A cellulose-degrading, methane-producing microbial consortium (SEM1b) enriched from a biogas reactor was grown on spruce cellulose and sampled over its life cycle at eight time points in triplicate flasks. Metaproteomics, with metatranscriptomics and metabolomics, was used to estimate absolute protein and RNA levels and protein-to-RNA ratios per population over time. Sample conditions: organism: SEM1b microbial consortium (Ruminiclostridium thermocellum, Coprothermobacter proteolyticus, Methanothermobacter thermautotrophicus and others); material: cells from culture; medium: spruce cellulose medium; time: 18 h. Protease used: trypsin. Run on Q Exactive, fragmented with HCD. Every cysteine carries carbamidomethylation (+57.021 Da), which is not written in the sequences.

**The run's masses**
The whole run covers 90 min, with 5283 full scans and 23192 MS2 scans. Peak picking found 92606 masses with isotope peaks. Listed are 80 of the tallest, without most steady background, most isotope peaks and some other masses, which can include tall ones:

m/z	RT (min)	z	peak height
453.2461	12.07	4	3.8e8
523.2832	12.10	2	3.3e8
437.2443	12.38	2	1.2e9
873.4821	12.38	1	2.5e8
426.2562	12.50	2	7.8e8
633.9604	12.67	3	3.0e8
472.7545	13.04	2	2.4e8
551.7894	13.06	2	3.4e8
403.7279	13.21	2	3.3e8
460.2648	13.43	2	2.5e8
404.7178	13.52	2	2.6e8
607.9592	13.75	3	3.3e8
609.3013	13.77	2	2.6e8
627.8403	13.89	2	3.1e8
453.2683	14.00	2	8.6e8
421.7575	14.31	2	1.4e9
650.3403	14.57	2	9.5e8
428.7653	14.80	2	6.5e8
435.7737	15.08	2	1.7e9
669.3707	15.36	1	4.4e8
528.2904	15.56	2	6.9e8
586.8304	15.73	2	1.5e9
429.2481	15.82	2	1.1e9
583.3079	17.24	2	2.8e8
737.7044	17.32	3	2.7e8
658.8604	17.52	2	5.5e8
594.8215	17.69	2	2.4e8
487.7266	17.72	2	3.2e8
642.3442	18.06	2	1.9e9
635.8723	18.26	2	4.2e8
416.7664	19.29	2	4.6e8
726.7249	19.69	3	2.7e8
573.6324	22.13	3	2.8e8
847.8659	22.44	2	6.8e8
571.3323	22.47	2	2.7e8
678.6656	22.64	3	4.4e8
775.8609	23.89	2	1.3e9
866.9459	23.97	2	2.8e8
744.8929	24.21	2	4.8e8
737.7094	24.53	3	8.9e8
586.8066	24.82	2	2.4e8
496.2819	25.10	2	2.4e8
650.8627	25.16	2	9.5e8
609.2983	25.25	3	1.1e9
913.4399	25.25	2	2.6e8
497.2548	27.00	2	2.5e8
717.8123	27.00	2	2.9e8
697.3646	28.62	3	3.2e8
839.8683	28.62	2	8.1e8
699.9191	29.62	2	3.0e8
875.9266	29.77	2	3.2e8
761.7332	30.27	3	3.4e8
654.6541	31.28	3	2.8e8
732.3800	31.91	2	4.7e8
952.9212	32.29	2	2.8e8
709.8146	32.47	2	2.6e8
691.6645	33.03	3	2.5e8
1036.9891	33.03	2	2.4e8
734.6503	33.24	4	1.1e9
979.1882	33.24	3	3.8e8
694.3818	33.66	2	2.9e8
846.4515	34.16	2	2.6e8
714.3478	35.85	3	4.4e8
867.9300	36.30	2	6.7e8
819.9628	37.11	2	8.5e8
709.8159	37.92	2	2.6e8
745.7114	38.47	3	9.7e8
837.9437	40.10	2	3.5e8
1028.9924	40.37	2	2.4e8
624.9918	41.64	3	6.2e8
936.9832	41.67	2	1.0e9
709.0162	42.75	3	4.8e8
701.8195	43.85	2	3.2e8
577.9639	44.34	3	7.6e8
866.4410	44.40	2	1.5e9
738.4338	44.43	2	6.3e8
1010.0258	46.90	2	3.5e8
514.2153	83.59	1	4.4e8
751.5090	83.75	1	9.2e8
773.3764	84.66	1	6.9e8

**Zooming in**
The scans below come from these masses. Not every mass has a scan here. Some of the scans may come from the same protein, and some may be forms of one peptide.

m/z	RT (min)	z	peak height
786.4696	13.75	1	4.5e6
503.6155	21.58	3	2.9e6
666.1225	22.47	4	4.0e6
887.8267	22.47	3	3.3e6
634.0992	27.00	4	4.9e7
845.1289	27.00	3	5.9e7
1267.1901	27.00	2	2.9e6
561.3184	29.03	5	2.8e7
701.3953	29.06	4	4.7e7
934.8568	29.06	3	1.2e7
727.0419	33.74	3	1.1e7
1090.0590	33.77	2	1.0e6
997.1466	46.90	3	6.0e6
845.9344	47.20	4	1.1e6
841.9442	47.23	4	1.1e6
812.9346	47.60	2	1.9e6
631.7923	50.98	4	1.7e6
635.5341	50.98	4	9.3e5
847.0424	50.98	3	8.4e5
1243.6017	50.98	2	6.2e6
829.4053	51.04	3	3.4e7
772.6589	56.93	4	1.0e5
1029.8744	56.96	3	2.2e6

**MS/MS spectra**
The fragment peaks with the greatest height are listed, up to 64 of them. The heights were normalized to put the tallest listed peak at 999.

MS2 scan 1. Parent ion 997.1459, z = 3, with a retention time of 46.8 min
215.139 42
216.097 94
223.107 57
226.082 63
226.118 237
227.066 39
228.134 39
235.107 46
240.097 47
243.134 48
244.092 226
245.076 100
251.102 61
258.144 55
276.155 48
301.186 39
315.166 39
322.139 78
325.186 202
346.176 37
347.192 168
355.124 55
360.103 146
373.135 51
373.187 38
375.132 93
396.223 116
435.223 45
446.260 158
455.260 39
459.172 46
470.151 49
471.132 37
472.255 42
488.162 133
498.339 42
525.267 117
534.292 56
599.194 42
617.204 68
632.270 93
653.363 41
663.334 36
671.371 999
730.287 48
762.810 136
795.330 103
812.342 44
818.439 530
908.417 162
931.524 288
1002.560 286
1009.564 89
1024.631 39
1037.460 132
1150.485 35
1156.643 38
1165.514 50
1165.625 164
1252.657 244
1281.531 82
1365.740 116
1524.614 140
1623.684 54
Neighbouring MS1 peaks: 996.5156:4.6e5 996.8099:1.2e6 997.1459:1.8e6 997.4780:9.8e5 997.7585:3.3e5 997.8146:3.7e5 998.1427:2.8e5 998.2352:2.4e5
Match: NEMKEYLEQDEDVLSYALFPQVAEK selected as M+1 [0.99]
From: Conserved carboxylase region (Cthe_0701, A3DDA7, Acetivibrio thermocellus)
Ions assigned:
215.139 42 internal LE-28
216.097 94 a2
223.107 57 internal SY-28
226.082 63 b2-18
226.118 237 internal PQ
227.066 39 b2-17
228.134 39 internal QV
235.107 46 internal YA
240.097 47 unassigned
243.134 48 internal LE
244.092 226 b2
245.076 100 internal DE
251.102 61 internal SY
258.144 55 y2-18
276.155 48 y2
301.186 39 unassigned
315.166 39 unassigned
322.139 78 internal SYA
325.186 202 internal PQV
346.176 37 unassigned
347.192 168 y3
355.124 55 internal EQD-18
360.103 146 internal DED
373.135 51 internal EQD
373.187 38 internal FPQ
375.132 93 b3
396.223 116 internal PQVA
435.223 45 internal LSYA
446.260 158 y4
455.260 39 unassigned
459.172 46 internal DEDV
470.151 49 unassigned
471.132 37 unassigned
472.255 42 internal FPQV
488.162 133 internal QDED
498.339 42 unassigned
525.267 117 internal PQVAE
534.292 56 internal KEYL
599.194 42 unassigned
617.204 68 unassigned
632.270 93 b5
653.363 41 y6-18
663.334 36 unassigned
671.371 999 y6
730.287 48 unassigned
762.810 136 b12^2
795.330 103 b6
812.342 44 b13^2
818.439 530 y7
908.417 162 b7
931.524 288 y8
1002.560 286 y9
1009.564 89 unassigned
1024.631 39 unassigned
1037.460 132 b8
1150.485 35 unassigned
1156.643 38 unassigned
1165.514 50 b9
1165.625 164 y10
1252.657 244 y11
1281.531 82 unassigned
1365.740 116 y12
1524.614 140 b12
1623.684 54 b13

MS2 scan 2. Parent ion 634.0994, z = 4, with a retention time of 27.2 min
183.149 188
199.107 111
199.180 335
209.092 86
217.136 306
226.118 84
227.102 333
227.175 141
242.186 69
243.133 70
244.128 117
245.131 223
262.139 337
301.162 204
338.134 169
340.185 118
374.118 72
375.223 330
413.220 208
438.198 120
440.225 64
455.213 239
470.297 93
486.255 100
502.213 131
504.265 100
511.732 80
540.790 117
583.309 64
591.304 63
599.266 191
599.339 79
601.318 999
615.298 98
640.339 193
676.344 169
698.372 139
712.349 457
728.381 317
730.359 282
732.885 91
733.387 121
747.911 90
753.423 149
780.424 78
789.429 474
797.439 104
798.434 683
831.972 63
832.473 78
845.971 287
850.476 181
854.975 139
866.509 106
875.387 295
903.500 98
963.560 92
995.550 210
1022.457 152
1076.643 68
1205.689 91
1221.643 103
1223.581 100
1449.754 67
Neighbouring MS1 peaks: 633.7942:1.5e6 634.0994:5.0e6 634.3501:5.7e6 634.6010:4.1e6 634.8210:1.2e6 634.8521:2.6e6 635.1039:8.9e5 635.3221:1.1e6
Match: ILKDEEPITVRPADLIEPELDK [0.99]
From: Conserved carboxylase region (Cthe_0701, A3DDA7, Acetivibrio thermocellus)
Ions assigned:
183.149 188 unassigned
199.107 111 internal EP-28
199.180 335 a2
209.092 86 internal EP-18
217.136 306 unassigned
226.118 84 unassigned
227.102 333 internal EP
227.175 141 b2
242.186 69 internal LK
243.133 70 internal IE
244.128 117 y2-18
245.131 223 unassigned
262.139 337 y2
301.162 204 y5^2
338.134 169 unassigned
340.185 118 internal EPI
374.118 72 internal DEE
375.223 330 y3
413.220 208 b7^2
438.198 120 unassigned
440.225 64 internal RPAD
455.213 239 internal PELD
470.297 93 b4
486.255 100 y4-18
502.213 131 internal KDEE
504.265 100 y4
511.732 80 unassigned
540.790 117 unassigned
583.309 64 y5-18
591.304 63 unassigned
599.266 191 unassigned
599.339 79 b5
601.318 999 y5
615.298 98 unassigned
640.339 193 unassigned
676.344 169 unassigned
698.372 139 y12^2
712.349 457 y6-18
728.381 317 b6
730.359 282 y6
732.885 91 unassigned
733.387 121 unassigned
747.911 90 y13^2
753.423 149 unassigned
780.424 78 b14-18^2
789.429 474 b14^2
797.439 104 unassigned
798.434 683 y14^2
831.972 63 unassigned
832.473 78 unassigned
845.971 287 b15^2
850.476 181 unassigned
854.975 139 y15^2
866.509 106 unassigned
875.387 295 unassigned
903.500 98 y16^2
963.560 92 unassigned
995.550 210 unassigned
1022.457 152 unassigned
1076.643 68 unassigned
1205.689 91 unassigned
1221.643 103 y11-18
1223.581 100 unassigned
1449.754 67 unassigned

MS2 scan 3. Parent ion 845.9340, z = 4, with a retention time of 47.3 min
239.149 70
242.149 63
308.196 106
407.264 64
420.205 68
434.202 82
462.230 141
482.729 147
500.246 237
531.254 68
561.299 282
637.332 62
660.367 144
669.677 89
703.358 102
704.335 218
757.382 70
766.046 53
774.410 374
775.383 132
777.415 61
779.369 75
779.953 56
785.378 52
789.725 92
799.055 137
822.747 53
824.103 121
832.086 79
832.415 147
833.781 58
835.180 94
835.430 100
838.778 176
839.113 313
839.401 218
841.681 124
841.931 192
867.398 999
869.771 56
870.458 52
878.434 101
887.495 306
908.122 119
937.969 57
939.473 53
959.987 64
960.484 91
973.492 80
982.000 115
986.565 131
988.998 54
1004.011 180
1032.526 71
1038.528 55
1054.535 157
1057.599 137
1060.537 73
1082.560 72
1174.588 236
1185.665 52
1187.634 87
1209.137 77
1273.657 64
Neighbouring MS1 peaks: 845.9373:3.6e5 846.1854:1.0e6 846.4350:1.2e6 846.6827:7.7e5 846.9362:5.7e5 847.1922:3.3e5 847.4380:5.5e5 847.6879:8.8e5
Match: none found

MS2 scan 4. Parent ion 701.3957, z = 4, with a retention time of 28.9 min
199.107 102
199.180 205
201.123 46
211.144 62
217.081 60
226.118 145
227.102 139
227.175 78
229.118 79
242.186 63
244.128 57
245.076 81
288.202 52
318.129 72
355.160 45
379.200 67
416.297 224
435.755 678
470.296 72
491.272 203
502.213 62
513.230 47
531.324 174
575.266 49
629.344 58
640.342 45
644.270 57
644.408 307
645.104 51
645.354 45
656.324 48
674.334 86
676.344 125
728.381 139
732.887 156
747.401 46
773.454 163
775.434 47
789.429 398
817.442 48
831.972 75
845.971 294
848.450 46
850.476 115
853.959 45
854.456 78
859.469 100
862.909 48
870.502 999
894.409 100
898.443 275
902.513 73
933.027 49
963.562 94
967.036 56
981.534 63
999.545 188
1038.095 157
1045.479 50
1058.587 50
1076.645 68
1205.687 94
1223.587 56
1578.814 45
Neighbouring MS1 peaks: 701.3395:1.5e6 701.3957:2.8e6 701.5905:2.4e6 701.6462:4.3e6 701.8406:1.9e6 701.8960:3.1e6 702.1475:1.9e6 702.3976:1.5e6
Compared with scan 2, this peptide measures about 269.19 Da heavier. Recurring here: scan 2's b2, b4, b6, b14^2 and b15^2. Shifted by that mass, divided by the ion's charge: scan 2's y2 to 531.324 (y4 here), y3 to 644.408 (y5 here), y4 to 773.454 (y6 here), y5 to 870.502 (y7 here), y5^2 to 435.755 (y7^2 here).
Match: ILKDEEPITVRPADLIEPELDKIR [0.99]
From: Conserved carboxylase region (Cthe_0701, A3DDA7, Acetivibrio thermocellus)
Ions assigned:
199.107 102 internal EP-28
199.180 205 a2
201.123 46 internal TV
211.144 62 internal PI
217.081 60 internal DE-28
226.118 145 unassigned
227.102 139 internal EP
227.175 78 b2
229.118 79 internal DL
242.186 63 internal LK
244.128 57 internal KD
245.076 81 internal DE
288.202 52 y2
318.129 72 unassigned
355.160 45 unassigned
379.200 67 unassigned
416.297 224 y3
435.755 678 y7^2
470.296 72 b4
491.272 203 y8-18^2
502.213 62 internal KDEE
513.230 47 unassigned
531.324 174 y4
575.266 49 unassigned
629.344 58 unassigned
640.342 45 unassigned
644.270 57 unassigned
644.408 307 y5
645.104 51 unassigned
645.354 45 unassigned
656.324 48 unassigned
674.334 86 unassigned
676.344 125 unassigned
728.381 139 b6
732.887 156 unassigned
747.401 46 unassigned
773.454 163 y6
775.434 47 unassigned
789.429 398 b14^2
817.442 48 unassigned
831.972 75 unassigned
845.971 294 b15^2
848.450 46 unassigned
850.476 115 unassigned
853.959 45 unassigned
854.456 78 unassigned
859.469 100 y22^3
862.909 48 unassigned
870.502 999 y7
894.409 100 unassigned
898.443 275 unassigned
902.513 73 b16^2
933.027 49 y16^2
963.562 94 unassigned
967.036 56 b17^2
981.534 63 y8-18
999.545 188 y8
1038.095 157 y18^2
1045.479 50 unassigned
1058.587 50 unassigned
1076.645 68 unassigned
1205.687 94 unassigned
1223.587 56 unassigned
1578.814 45 unassigned
Likely co-fragmented peptide: TTDVTGVVELPQGTEMVM(+15.99)PGDHITMK, 4+, precursor 701.34. Ions: b3 318.129, y3 379.200, b6 575.266, y5 629.344, b7 674.334, y8 898.443, y9 1045.479

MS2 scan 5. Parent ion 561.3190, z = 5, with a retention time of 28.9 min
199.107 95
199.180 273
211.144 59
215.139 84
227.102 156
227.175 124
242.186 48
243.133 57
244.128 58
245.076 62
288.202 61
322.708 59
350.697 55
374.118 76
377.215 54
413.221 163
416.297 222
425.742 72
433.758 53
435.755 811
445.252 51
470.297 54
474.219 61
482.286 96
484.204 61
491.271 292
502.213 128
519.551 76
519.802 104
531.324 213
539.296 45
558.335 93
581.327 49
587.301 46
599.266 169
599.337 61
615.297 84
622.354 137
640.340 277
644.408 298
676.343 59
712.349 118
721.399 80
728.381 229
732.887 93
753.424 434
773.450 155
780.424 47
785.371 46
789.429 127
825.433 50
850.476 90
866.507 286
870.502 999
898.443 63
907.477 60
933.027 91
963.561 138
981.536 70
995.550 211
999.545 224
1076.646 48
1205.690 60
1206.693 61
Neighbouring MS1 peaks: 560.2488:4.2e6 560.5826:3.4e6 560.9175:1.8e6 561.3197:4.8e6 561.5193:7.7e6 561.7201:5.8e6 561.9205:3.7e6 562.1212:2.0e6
Same neutral mass as scan 4, at another charge and at about the same time. Recurring here: that scan's y3, y4, y5, y6, y7, y7^2, y8 and y16^2.
Match: ILKDEEPITVRPADLIEPELDKIR [0.99]
From: Conserved carboxylase region (Cthe_0701, A3DDA7, Acetivibrio thermocellus)
Ions assigned:
199.107 95 internal EP-28
199.180 273 a2
211.144 59 internal PI
215.139 84 internal IT
227.102 156 internal EP
227.175 124 b2
242.186 48 internal LK
243.133 57 internal IE
244.128 58 internal KD
245.076 62 internal DE
288.202 61 y2
322.708 59 y5^2
350.697 55 unassigned
374.118 76 internal DEE
377.215 54 unassigned
413.221 163 b7^2
416.297 222 y3
425.742 72 unassigned
433.758 53 unassigned
435.755 811 y7^2
445.252 51 unassigned
470.297 54 b4
474.219 61 unassigned
482.286 96 unassigned
484.204 61 unassigned
491.271 292 y8-18^2
502.213 128 internal KDEE
519.551 76 unassigned
519.802 104 unassigned
531.324 213 y4
539.296 45 unassigned
558.335 93 unassigned
581.327 49 b5-18
587.301 46 unassigned
599.266 169 unassigned
599.337 61 b5
615.297 84 unassigned
622.354 137 y16^3
640.340 277 unassigned
644.408 298 y5
676.343 59 unassigned
712.349 118 unassigned
721.399 80 unassigned
728.381 229 b6
732.887 93 unassigned
753.424 434 unassigned
773.450 155 y6
780.424 47 b14-18^2
785.371 46 unassigned
789.429 127 b14^2
825.433 50 b7
850.476 90 unassigned
866.507 286 unassigned
870.502 999 y7
898.443 63 unassigned
907.477 60 unassigned
933.027 91 y16^2
963.561 138 unassigned
981.536 70 y8-18
995.550 211 unassigned
999.545 224 y8
1076.646 48 unassigned
1205.690 60 unassigned
1206.693 61 unassigned

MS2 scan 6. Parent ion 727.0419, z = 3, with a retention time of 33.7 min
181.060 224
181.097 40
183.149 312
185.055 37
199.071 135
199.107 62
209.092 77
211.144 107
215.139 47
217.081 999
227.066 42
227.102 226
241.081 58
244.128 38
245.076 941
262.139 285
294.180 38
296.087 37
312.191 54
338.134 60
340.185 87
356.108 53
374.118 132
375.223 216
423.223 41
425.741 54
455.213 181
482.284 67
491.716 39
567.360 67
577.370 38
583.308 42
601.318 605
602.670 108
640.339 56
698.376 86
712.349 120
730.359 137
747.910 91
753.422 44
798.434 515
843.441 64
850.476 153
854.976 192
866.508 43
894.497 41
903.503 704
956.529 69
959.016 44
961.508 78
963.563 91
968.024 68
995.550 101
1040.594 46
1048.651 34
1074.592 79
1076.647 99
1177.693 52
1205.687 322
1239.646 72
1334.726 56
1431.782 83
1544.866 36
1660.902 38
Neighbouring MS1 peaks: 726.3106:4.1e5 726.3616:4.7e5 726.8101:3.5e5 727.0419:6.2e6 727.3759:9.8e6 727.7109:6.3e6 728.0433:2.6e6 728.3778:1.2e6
Against scan 2, this peptide measures about 354.26 Da lighter. Shared peaks include scan 2's y3, y5, y6, y12^2, y13^2, y14^2, y15^2 and y16^2. Shifted by that mass: scan 2's b5 to 245.076 (b2 here), b6 to 374.118 (b3 here).
Match: DEEPITVRPADLIEPELDK [0.99]
From: Conserved carboxylase region (Cthe_0701, A3DDA7, Acetivibrio thermocellus)
Ions assigned:
181.060 224 unassigned
181.097 40 unassigned
183.149 312 internal PI-28
185.055 37 unassigned
199.071 135 unassigned
199.107 62 internal EP-28
209.092 77 internal EP-18
211.144 107 internal PI
215.139 47 internal IT
217.081 999 a2
227.066 42 b2-18
227.102 226 internal EP
241.081 58 unassigned
244.128 38 y2-18
245.076 941 b2
262.139 285 y2
294.180 38 internal PIT-18
296.087 37 unassigned
312.191 54 internal PIT
338.134 60 unassigned
340.185 87 internal EPI
356.108 53 b3-18
374.118 132 b3
375.223 216 y3
423.223 41 unassigned
425.741 54 unassigned
455.213 181 internal PELD
482.284 67 unassigned
491.716 39 unassigned
567.360 67 internal PITVR
577.370 38 unassigned
583.308 42 y5-18
601.318 605 y5
602.670 108 y16^3
640.339 56 unassigned
698.376 86 y12^2
712.349 120 y6-18
730.359 137 y6
747.910 91 y13^2
753.422 44 unassigned
798.434 515 y14^2
843.441 64 y7
850.476 153 unassigned
854.976 192 y15^2
866.508 43 unassigned
894.497 41 y16-18^2
903.503 704 y16^2
956.529 69 y8
959.016 44 y17-18^2
961.508 78 unassigned
963.563 91 unassigned
968.024 68 y17^2
995.550 101 unassigned
1040.594 46 unassigned
1048.651 34 unassigned
1074.592 79 unassigned
1076.647 99 unassigned
1177.693 52 unassigned
1205.687 322 unassigned
1239.646 72 y11
1334.726 56 unassigned
1431.782 83 unassigned
1544.866 36 unassigned
1660.902 38 unassigned

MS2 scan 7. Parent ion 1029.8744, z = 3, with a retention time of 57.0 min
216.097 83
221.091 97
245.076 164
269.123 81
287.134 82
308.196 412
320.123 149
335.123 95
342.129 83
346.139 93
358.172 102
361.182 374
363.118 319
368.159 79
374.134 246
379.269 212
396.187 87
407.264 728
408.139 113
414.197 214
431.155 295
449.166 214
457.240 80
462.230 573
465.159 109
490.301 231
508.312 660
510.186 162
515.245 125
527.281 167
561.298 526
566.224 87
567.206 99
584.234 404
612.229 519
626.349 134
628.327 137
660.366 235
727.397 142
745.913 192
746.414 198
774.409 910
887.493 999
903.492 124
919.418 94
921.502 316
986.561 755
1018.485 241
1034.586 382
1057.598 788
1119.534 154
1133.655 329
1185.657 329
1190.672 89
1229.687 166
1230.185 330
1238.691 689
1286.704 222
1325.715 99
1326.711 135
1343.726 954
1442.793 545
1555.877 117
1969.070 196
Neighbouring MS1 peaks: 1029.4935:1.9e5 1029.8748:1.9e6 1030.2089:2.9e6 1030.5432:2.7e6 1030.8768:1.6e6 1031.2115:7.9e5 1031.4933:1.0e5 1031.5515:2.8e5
Match: EDFGYPPLVTPTSQIVGTQAVLNVVTGER [0.99]
From: Conserved carboxylase region (Cthe_0701, A3DDA7, Acetivibrio thermocellus)
Ions assigned:
216.097 83 internal SQ
221.091 97 internal GY
245.076 164 b2
269.123 81 unassigned
287.134 82 y2-17
308.196 412 internal PPL
320.123 149 internal DFG
335.123 95 unassigned
342.129 83 unassigned
346.139 93 unassigned
358.172 102 internal GTQA
361.182 374 y3
363.118 319 unassigned
368.159 79 internal FGY
374.134 246 b3-18
379.269 212 unassigned
396.187 87 unassigned
407.264 728 internal PPLV
408.139 113 unassigned
414.197 214 internal PTSQ
431.155 295 b4-18
449.166 214 b4
457.240 80 unassigned
462.230 573 y4
465.159 109 unassigned
490.301 231 unassigned
508.312 660 internal PPLVT
510.186 162 unassigned
515.245 125 unassigned
527.281 167 internal PTSQI
561.298 526 y5
566.224 87 unassigned
567.206 99 unassigned
584.234 404 a5
612.229 519 b5
626.349 134 internal PTSQIV
628.327 137 unassigned
660.366 235 y6
727.397 142 unassigned
745.913 192 unassigned
746.414 198 unassigned
774.409 910 y7
887.493 999 y8
903.492 124 unassigned
919.418 94 b8
921.502 316 unassigned
986.561 755 y9
1018.485 241 b9
1034.586 382 unassigned
1057.598 788 y10
1119.534 154 b10
1133.655 329 unassigned
1185.657 329 y11
1190.672 89 unassigned
1229.687 166 y24-18^2
1230.185 330 y24-17^2
1238.691 689 y24^2
1286.704 222 y12
1325.715 99 y13-18
1326.711 135 y13-18 13C
1343.726 954 y13
1442.793 545 y14
1555.877 117 y15
1969.070 196 y19

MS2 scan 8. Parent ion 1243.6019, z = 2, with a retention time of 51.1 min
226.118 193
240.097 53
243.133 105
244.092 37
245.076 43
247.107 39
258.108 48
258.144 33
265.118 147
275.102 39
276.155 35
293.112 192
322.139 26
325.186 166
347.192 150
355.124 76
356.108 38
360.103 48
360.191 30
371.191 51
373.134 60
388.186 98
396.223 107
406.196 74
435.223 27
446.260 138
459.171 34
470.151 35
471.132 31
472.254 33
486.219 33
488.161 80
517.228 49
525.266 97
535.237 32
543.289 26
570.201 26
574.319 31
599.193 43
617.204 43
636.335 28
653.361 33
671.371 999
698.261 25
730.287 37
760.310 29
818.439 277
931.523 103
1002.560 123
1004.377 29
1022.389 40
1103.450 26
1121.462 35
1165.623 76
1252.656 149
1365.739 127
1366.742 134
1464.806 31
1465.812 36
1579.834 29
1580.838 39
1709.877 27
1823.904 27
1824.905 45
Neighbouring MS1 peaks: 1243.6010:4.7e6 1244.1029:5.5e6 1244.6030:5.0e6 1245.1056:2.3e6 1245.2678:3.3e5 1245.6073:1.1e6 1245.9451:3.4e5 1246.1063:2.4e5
Match: EYLEQDEDVLSYALFPQVAEK [0.99]
From: Conserved carboxylase region (Cthe_0701, A3DDA7, Acetivibrio thermocellus)
Ions assigned:
226.118 193 internal PQ
240.097 53 internal EQ-18
243.133 105 internal LE
244.092 37 internal QD
245.076 43 internal DE
247.107 39 unassigned
258.108 48 internal EQ
258.144 33 y2-18
265.118 147 a2
275.102 39 b2-18
276.155 35 y2
293.112 192 b2
322.139 26 internal SYA
325.186 166 internal PQV
347.192 150 y3
355.124 76 internal EQD-18
356.108 38 unassigned
360.103 48 internal DED
360.191 30 unassigned
371.191 51 internal LEQ
373.134 60 internal EQD
388.186 98 b3-18
396.223 107 internal PQVA
406.196 74 b3
435.223 27 internal LSYA
446.260 138 y4
459.171 34 internal DEDV
470.151 35 unassigned
471.132 31 unassigned
472.254 33 internal FPQV
486.219 33 internal LEQD
488.161 80 internal QDED
517.228 49 b4-18
525.266 97 internal PQVAE
535.237 32 b4
543.289 26 unassigned
570.201 26 unassigned
574.319 31 y5
599.193 43 unassigned
617.204 43 unassigned
636.335 28 unassigned
653.361 33 y6-18
671.371 999 y6
698.261 25 unassigned
730.287 37 unassigned
760.310 29 b6-18
818.439 277 y7
931.523 103 y8
1002.560 123 y9
1004.377 29 b8-18
1022.389 40 b8
1103.450 26 b9-18
1121.462 35 b9
1165.623 76 y10
1252.656 149 y11
1365.739 127 y12
1366.742 134 y12 13C
1464.806 31 y13
1465.812 36 y13 13C
1579.834 29 y14
1580.838 39 y14 13C
1709.877 27 unassigned
1823.904 27 y16
1824.905 45 y16 13C

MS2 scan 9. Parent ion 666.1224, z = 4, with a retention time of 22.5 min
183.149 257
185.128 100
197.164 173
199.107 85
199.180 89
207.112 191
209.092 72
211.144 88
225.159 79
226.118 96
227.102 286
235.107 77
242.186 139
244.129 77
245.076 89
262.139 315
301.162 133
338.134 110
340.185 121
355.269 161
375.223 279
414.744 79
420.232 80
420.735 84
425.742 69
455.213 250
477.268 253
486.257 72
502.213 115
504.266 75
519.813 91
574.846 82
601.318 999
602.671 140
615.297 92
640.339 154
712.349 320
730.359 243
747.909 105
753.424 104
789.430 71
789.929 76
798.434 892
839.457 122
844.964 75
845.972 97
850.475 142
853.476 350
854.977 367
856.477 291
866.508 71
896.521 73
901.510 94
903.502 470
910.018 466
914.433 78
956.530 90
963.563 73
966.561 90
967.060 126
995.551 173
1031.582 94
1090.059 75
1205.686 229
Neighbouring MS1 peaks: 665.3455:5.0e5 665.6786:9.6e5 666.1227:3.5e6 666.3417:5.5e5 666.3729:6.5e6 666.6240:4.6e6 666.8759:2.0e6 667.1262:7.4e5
Against scan 2, this peptide measures about 128.09 Da heavier. Recurring here: that scan's y4, y5, y5^2, y6, y13^2, y14^2, y15^2 and y16^2. Moved by the same mass, divided by the ion's charge: scan 2's b2 to 355.269 (b3 here), b6 to 856.477 (b7 here), b7^2 to 477.268 (b8^2 here), b14^2 to 853.476 (b15^2 here), b15^2 to 910.018 (b16^2 here).
Match: KILKDEEPITVRPADLIEPELDK [0.99]
From: Conserved carboxylase region (Cthe_0701, A3DDA7, Acetivibrio thermocellus)
Ions assigned:
183.149 257 internal PI-28
185.128 100 unassigned
197.164 173 unassigned
199.107 85 internal EP-28
199.180 89 unassigned
207.112 191 unassigned
209.092 72 internal EP-18
211.144 88 internal PI
225.159 79 b2-17
226.118 96 unassigned
227.102 286 internal EP
235.107 77 unassigned
242.186 139 b2
244.129 77 y2-18
245.076 89 internal DE
262.139 315 y2
301.162 133 y5^2
338.134 110 unassigned
340.185 121 internal EPI
355.269 161 b3
375.223 279 y3
414.744 79 unassigned
420.232 80 b7-17^2
420.735 84 b7-17^2 13C
425.742 69 unassigned
455.213 250 internal PELD
477.268 253 b8^2
486.257 72 y4-18
502.213 115 internal KDEE
504.266 75 y4
519.813 91 unassigned
574.846 82 unassigned
601.318 999 y5
602.671 140 y16^3
615.297 92 unassigned
640.339 154 unassigned
712.349 320 y6-18
730.359 243 y6
747.909 105 y13^2
753.424 104 unassigned
789.430 71 y14-18^2
789.929 76 y14-18^2 13C
798.434 892 y14^2
839.457 122 unassigned
844.964 75 b15-17^2
845.972 97 y15-18^2
850.475 142 unassigned
853.476 350 b15^2
854.977 367 y15^2
856.477 291 b7
866.508 71 unassigned
896.521 73 unassigned
901.510 94 b16-17^2
903.502 470 y16^2
910.018 466 b16^2
914.433 78 unassigned
956.530 90 y8
963.563 73 unassigned
966.561 90 b17^2
967.060 126 b17^2 13C
995.551 173 unassigned
1031.582 94 unassigned
1090.059 75 y19^2
1205.686 229 unassigned

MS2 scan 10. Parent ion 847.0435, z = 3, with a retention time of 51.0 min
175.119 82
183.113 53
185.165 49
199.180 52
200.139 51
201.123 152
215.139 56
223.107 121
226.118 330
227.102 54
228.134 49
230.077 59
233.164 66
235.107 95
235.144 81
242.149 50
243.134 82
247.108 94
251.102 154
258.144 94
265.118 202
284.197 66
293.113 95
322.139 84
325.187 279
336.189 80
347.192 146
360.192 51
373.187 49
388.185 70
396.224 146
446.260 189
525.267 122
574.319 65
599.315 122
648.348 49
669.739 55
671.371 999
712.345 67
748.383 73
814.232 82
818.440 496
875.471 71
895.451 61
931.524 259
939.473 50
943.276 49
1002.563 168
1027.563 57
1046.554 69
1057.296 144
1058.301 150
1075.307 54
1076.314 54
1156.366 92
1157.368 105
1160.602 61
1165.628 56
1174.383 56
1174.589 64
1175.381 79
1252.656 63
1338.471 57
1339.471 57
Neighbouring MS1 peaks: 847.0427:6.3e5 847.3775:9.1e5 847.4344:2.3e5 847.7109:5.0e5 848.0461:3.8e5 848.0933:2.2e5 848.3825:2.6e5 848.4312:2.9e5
Relative to scan 8, the neutral mass is about 52.92 Da heavier. Recurring here: that scan's y4, y5, y6, y7, y8, y9, y10 and y11. Moved by the same mass: that scan's b8 to 1075.307, b9 to 1174.383.
Match: EYLEQDEDVLSYALFPQVAEK + an iron(III) ion in place of three protons (+52.911 Da) (site open) [0.90]
From: Conserved carboxylase region (Cthe_0701, A3DDA7, Acetivibrio thermocellus)
Ions assigned:
175.119 82 unassigned
183.113 53 internal LS-18
185.165 49 unassigned
199.180 52 unassigned
200.139 51 internal QV-28
201.123 152 internal LS
215.139 56 unassigned
223.107 121 internal SY-28
226.118 330 internal PQ
227.102 54 unassigned
228.134 49 internal QV
230.077 59 unassigned
233.164 66 unassigned
235.107 95 internal YA
235.144 81 unassigned
242.149 50 unassigned
243.134 82 unassigned
247.108 94 unassigned
251.102 154 internal SY
258.144 94 y2-18
265.118 202 a2
284.197 66 unassigned
293.113 95 b2
322.139 84 internal SYA
325.187 279 internal PQV
336.189 80 y6^2
347.192 146 y3
360.192 51 unassigned
373.187 49 internal FPQ
388.185 70 b3-18
396.224 146 internal PQVA
446.260 189 y4
525.267 122 internal PQVAE
574.319 65 y5
599.315 122 unassigned
648.348 49 unassigned
669.739 55 unassigned
671.371 999 y6
712.345 67 unassigned
748.383 73 unassigned
814.232 82 unassigned
818.440 496 y7
875.471 71 unassigned
895.451 61 unassigned
931.524 259 y8
939.473 50 unassigned
943.276 49 unassigned
1002.563 168 y9
1027.563 57 unassigned
1046.554 69 unassigned
1057.296 144 b8-18
1058.301 150 b8-18 13C
1075.307 54 b8
1076.314 54 b8 13C
1156.366 92 b9-18
1157.368 105 b9-18 13C
1160.602 61 unassigned
1165.628 56 y10
1174.383 56 b9
1174.589 64 unassigned
1175.381 79 b9 13C
1252.656 63 y11
1338.471 57 unassigned
1339.471 57 unassigned

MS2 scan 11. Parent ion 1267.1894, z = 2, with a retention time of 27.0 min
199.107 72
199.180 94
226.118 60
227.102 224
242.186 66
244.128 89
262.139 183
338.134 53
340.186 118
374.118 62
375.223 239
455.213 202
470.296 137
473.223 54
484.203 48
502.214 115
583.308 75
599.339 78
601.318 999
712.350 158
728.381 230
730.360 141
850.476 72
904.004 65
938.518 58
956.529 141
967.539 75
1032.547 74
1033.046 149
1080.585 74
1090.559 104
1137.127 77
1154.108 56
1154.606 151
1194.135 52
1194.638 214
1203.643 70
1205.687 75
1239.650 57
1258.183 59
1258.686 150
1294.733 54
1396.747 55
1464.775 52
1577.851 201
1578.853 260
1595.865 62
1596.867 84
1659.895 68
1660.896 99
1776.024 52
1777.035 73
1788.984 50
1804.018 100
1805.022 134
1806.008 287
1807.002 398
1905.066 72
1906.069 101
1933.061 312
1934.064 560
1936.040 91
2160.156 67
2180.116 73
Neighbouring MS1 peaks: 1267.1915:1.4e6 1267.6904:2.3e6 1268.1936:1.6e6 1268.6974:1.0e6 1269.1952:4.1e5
Same neutral mass as scan 2, at another charge and at about the same time. Shared peaks include scan 2's b4, b5, b6, y2, y3, y5 and y6.
Match: ILKDEEPITVRPADLIEPELDK [0.99]
From: Conserved carboxylase region (Cthe_0701, A3DDA7, Acetivibrio thermocellus)
Ions assigned:
199.107 72 internal EP-28
199.180 94 a2
226.118 60 unassigned
227.102 224 internal EP
242.186 66 internal LK
244.128 89 y2-18
262.139 183 y2
338.134 53 unassigned
340.186 118 internal EPI
374.118 62 internal DEE
375.223 239 y3
455.213 202 internal PELD
470.296 137 b4
473.223 54 unassigned
484.203 48 unassigned
502.214 115 internal KDEE
583.308 75 y5-18
599.339 78 b5
601.318 999 y5
712.350 158 y6-18
728.381 230 b6
730.360 141 y6
850.476 72 unassigned
904.004 65 unassigned
938.518 58 b8
956.529 141 y8
967.539 75 unassigned
1032.547 74 y18^2
1033.046 149 y18^2 13C
1080.585 74 unassigned
1090.559 104 unassigned
1137.127 77 unassigned
1154.108 56 y20^2
1154.606 151 y20^2 13C
1194.135 52 b21^2
1194.638 214 unassigned
1203.643 70 unassigned
1205.687 75 unassigned
1239.650 57 y11
1258.183 59 precursor-18^2
1258.686 150 precursor-17^2
1294.733 54 b11
1396.747 55 unassigned
1464.775 52 unassigned
1577.851 201 b14
1578.853 260 b14 13C
1595.865 62 y14
1596.867 84 y14 13C
1659.895 68 unassigned
1660.896 99 unassigned
1776.024 52 a16
1777.035 73 a16 13C
1788.984 50 y16-17
1804.018 100 b16
1805.022 134 b16 13C
1806.008 287 y16
1807.002 398 y16 13C
1905.066 72 a17
1906.069 101 a17 13C
1933.061 312 b17
1934.064 560 b17 13C
1936.040 91 unassigned
2160.156 67 unassigned
2180.116 73 unassigned

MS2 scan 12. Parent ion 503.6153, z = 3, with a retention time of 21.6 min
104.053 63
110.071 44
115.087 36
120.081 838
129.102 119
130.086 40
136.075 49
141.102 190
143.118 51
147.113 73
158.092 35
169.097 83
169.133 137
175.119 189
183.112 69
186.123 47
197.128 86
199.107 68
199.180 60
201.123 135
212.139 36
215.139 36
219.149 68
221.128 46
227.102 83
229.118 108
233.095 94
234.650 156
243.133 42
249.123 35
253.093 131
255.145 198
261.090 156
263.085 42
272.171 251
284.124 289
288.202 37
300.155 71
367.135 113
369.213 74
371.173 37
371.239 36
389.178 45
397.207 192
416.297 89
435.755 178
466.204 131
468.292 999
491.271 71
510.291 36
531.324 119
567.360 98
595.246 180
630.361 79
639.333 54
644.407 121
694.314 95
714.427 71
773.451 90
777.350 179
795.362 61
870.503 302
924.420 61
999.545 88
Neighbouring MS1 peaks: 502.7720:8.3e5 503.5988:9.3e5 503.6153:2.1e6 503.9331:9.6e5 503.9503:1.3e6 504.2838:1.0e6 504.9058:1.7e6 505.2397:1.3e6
Relative to scan 4, the neutral mass is about 1293.73 Da lighter. The peaks in common include scan 4's y2, y3, y4, y5, y6, y7, y7^2 and y8.
Match: PADLIEPELDKIR [0.75]; else PADLLEPELDKIR [0.20]
From: Conserved carboxylase region (Cthe_0701, A3DDA7, Acetivibrio thermocellus)
Ions assigned, taking the likeliest candidate:
104.053 63 unassigned
110.071 44 unassigned
115.087 36 unassigned
120.081 838 unassigned
129.102 119 unassigned
130.086 40 unassigned
136.075 49 unassigned
141.102 190 a2
143.118 51 unassigned
147.113 73 unassigned
158.092 35 y1-17
169.097 83 b2
169.133 137 unassigned
175.119 189 y1
183.112 69 unassigned
186.123 47 unassigned
197.128 86 unassigned
199.107 68 unassigned
199.180 60 unassigned
201.123 135 unassigned
212.139 36 unassigned
215.139 36 unassigned
219.149 68 unassigned
221.128 46 unassigned
227.102 83 unassigned
229.118 108 unassigned
233.095 94 unassigned
234.650 156 unassigned
243.133 42 unassigned
249.123 35 unassigned
253.093 131 unassigned
255.145 198 unassigned
261.090 156 unassigned
263.085 42 unassigned
272.171 251 unassigned
284.124 289 b3
288.202 37 y2
300.155 71 internal ADL
367.135 113 unassigned
369.213 74 a4
371.173 37 unassigned
371.239 36 unassigned
389.178 45 unassigned
397.207 192 b4
416.297 89 y3
435.755 178 y7^2
466.204 131 unassigned
468.292 999 unassigned
491.271 71 y8-18^2
510.291 36 b5
531.324 119 y4
567.360 98 unassigned
595.246 180 unassigned
630.361 79 unassigned
639.333 54 b6
644.407 121 y5
694.314 95 unassigned
714.427 71 unassigned
773.451 90 y6
777.350 179 unassigned
795.362 61 unassigned
870.503 302 y7
924.420 61 unassigned
999.545 88 y8

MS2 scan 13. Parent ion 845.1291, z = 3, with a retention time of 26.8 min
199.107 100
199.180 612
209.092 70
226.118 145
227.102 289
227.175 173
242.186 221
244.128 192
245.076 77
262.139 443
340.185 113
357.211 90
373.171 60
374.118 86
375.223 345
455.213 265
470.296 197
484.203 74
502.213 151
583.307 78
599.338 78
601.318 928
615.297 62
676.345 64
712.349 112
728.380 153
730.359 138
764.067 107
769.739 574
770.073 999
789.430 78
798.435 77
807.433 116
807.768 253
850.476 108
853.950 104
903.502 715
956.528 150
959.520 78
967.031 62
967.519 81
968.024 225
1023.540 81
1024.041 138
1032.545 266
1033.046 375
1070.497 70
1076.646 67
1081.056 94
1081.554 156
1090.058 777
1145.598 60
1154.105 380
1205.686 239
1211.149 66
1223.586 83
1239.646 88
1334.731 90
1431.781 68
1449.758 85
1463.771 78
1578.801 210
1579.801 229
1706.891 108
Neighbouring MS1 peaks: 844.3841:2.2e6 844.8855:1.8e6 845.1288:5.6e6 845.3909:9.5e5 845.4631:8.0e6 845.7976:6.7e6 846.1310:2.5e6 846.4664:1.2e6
The same neutral mass as scan 11, at another charge and at about the same time. The peaks in common include that scan's y2, y3, y5, y6, y8, y11, y18^2 and y20^2.
Match: ILKDEEPITVRPADLIEPELDK [0.99]
From: Conserved carboxylase region (Cthe_0701, A3DDA7, Acetivibrio thermocellus)
Ions assigned:
199.107 100 internal EP-28
199.180 612 a2
209.092 70 internal EP-18
226.118 145 unassigned
227.102 289 internal EP
227.175 173 b2
242.186 221 internal LK
244.128 192 y2-18
245.076 77 internal DE
262.139 443 y2
340.185 113 internal EPI
357.211 90 y3-18
373.171 60 internal KDE
374.118 86 internal DEE
375.223 345 y3
455.213 265 internal PELD
470.296 197 b4
484.203 74 unassigned
502.213 151 internal KDEE
583.307 78 y5-18
599.338 78 b5
601.318 928 y5
615.297 62 unassigned
676.345 64 unassigned
712.349 112 y6-18
728.380 153 b6
730.359 138 y6
764.067 107 unassigned
769.739 574 y20^3
770.073 999 y20^3 13C
789.430 78 b14^2
798.435 77 y14^2
807.433 116 y21^3
807.768 253 y21^3 13C
850.476 108 unassigned
853.950 104 unassigned
903.502 715 y16^2
956.528 150 y8
959.520 78 unassigned
967.031 62 b17^2
967.519 81 unassigned
968.024 225 y17^2
1023.540 81 y18-18^2
1024.041 138 y18-18^2 13C
1032.545 266 y18^2
1033.046 375 y18^2 13C
1070.497 70 unassigned
1076.646 67 unassigned
1081.056 94 y19-18^2
1081.554 156 y19-17^2
1090.058 777 y19^2
1145.598 60 y20-17^2
1154.105 380 y20^2
1205.686 239 unassigned
1211.149 66 unassigned
1223.586 83 unassigned
1239.646 88 y11
1334.731 90 unassigned
1431.781 68 unassigned
1449.758 85 unassigned
1463.771 78 unassigned
1578.801 210 unassigned
1579.801 229 unassigned
1706.891 108 unassigned

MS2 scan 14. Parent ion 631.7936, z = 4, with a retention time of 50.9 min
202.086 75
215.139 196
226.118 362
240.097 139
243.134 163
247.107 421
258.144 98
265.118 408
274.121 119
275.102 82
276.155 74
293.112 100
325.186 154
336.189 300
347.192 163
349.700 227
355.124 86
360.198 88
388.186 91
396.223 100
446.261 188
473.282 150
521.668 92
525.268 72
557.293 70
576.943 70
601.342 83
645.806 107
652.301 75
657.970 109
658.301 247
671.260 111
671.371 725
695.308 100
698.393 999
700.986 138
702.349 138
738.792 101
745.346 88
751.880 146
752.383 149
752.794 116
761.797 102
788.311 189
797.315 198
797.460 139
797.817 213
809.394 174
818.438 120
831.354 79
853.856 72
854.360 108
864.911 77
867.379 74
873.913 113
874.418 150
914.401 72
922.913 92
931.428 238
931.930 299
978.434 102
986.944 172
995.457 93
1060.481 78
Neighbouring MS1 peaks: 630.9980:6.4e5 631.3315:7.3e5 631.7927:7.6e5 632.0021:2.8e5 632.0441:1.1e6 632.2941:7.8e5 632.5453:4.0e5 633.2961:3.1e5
Match: unassigned

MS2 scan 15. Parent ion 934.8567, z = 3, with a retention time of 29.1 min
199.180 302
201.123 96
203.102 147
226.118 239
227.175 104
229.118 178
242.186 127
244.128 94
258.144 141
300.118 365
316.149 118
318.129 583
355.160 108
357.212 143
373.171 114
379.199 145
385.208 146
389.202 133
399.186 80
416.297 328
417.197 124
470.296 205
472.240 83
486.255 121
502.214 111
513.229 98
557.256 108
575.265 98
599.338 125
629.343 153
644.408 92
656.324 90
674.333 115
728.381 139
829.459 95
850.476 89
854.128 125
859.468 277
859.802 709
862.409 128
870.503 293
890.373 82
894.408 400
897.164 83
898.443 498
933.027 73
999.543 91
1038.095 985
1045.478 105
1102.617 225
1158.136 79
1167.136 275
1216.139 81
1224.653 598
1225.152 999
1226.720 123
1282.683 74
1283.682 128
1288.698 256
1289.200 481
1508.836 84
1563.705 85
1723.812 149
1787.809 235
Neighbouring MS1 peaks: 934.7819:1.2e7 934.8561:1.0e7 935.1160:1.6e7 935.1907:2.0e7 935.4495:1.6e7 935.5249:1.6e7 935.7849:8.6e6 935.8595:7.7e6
The same neutral mass as scan 4, in a different charge state and at about the same time. The peaks in common include scan 4's b6, y3, y5, y7, y8, y16^2, y18^2 and y22^3.
Match: ILKDEEPITVRPADLIEPELDKIR [0.90]
From: Conserved carboxylase region (Cthe_0701, A3DDA7, Acetivibrio thermocellus)
Ions assigned:
199.180 302 a2
201.123 96 unassigned
203.102 147 unassigned
226.118 239 unassigned
227.175 104 b2
229.118 178 unassigned
242.186 127 unassigned
244.128 94 unassigned
258.144 141 unassigned
300.118 365 unassigned
316.149 118 unassigned
318.129 583 unassigned
355.160 108 internal KDE-18
357.212 143 internal LKD
373.171 114 internal KDE
379.199 145 unassigned
385.208 146 unassigned
389.202 133 unassigned
399.186 80 unassigned
416.297 328 y3
417.197 124 unassigned
470.296 205 b4
472.240 83 unassigned
486.255 121 internal LKDE
502.214 111 internal KDEE
513.229 98 unassigned
557.256 108 unassigned
575.265 98 unassigned
599.338 125 b5
629.343 153 unassigned
644.408 92 y5
656.324 90 unassigned
674.333 115 unassigned
728.381 139 b6
829.459 95 unassigned
850.476 89 unassigned
854.128 125 unassigned
859.468 277 y22^3
859.802 709 y22^3 13C
862.409 128 unassigned
870.503 293 y7
890.373 82 unassigned
894.408 400 unassigned
897.164 83 y23^3
898.443 498 unassigned
933.027 73 y16^2
999.543 91 y8
1038.095 985 y18^2
1045.478 105 unassigned
1102.617 225 y19^2
1158.136 79 y20-18^2
1167.136 275 y20^2
1216.139 81 y21-17^2
1224.653 598 y21^2
1225.152 999 y21^2 13C
1226.720 123 unassigned
1282.683 74 unassigned
1283.682 128 unassigned
1288.698 256 y22^2
1289.200 481 y22^2 13C
1508.836 84 y13
1563.705 85 unassigned
1723.812 149 unassigned
1787.809 235 unassigned
Likely co-fragmented peptide: TTDVTGVVELPQGTEMVM(+15.99)PGDHITMK, 3+, precursor 934.78. Ions: b2 203.102, b3 318.129, y3 379.199, b4 417.197, b6 575.265, y5 629.343, b7 674.333, y8 898.443, y9 1045.478, y16 1787.809

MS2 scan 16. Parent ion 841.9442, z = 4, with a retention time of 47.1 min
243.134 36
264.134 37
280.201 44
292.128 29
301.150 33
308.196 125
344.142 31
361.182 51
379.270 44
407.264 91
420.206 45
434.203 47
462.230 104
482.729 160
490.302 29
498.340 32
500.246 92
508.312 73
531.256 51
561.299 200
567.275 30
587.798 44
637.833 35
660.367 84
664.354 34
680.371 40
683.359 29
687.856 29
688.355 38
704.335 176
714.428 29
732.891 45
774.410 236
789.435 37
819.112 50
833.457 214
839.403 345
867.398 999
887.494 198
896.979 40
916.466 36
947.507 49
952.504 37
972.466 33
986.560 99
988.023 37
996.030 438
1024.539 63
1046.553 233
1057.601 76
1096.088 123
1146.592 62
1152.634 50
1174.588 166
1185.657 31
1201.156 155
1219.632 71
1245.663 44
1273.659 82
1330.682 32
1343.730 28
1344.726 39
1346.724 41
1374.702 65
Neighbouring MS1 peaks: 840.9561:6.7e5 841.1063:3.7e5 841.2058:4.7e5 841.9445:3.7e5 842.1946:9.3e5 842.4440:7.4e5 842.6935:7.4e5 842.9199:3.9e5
Match: no peptide assigned

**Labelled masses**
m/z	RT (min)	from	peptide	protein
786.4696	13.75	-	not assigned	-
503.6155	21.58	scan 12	PADLIEPELDKIR (I or L uncertain)	Conserved carboxylase region (A3DDA7)
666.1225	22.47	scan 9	KILKDEEPITVRPADLIEPELDK	Conserved carboxylase region (A3DDA7)
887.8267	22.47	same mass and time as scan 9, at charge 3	KILKDEEPITVRPADLIEPELDK	Conserved carboxylase region (A3DDA7)
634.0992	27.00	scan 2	ILKDEEPITVRPADLIEPELDK	Conserved carboxylase region (A3DDA7)
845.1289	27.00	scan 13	ILKDEEPITVRPADLIEPELDK	Conserved carboxylase region (A3DDA7)
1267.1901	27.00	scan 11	ILKDEEPITVRPADLIEPELDK	Conserved carboxylase region (A3DDA7)
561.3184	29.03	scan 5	ILKDEEPITVRPADLIEPELDKIR	Conserved carboxylase region (A3DDA7)
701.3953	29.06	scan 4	ILKDEEPITVRPADLIEPELDKIR	Conserved carboxylase region (A3DDA7)
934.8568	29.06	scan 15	ILKDEEPITVRPADLIEPELDKIR	Conserved carboxylase region (A3DDA7)
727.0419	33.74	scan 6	DEEPITVRPADLIEPELDK	Conserved carboxylase region (A3DDA7)
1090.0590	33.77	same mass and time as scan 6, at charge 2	DEEPITVRPADLIEPELDK	Conserved carboxylase region (A3DDA7)
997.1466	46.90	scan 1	NEMKEYLEQDEDVLSYALFPQVAEK selected as M+1	Conserved carboxylase region (A3DDA7)
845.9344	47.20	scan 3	not assigned	-
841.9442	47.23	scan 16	not assigned	-
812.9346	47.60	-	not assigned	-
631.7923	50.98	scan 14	not assigned	-
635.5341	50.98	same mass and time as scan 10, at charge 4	EYLEQDEDVLSYALFPQVAEK, carrying an iron(III) ion in place of three protons (+52.911 Da) at an undetermined site	Conserved carboxylase region (A3DDA7)
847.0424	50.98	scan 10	EYLEQDEDVLSYALFPQVAEK, carrying an iron(III) ion in place of three protons (+52.911 Da) at an undetermined site	Conserved carboxylase region (A3DDA7)
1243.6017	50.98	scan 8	EYLEQDEDVLSYALFPQVAEK	Conserved carboxylase region (A3DDA7)
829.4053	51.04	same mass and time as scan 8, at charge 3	EYLEQDEDVLSYALFPQVAEK	Conserved carboxylase region (A3DDA7)
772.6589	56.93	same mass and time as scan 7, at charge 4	EDFGYPPLVTPTSQIVGTQAVLNVVTGER	Conserved carboxylase region (A3DDA7)
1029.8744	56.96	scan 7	EDFGYPPLVTPTSQIVGTQAVLNVVTGER	Conserved carboxylase region (A3DDA7)

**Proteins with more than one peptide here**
- Scans 1, 2, 4, 5, 6, 7, 8, 9, 10, 11, 12, 13 and 15: 8 peptides of Conserved carboxylase region (Cthe_0701, A3DDA7, Acetivibrio thermocellus). These scans cover residues 332-360 and 390-439 of its 465 residues.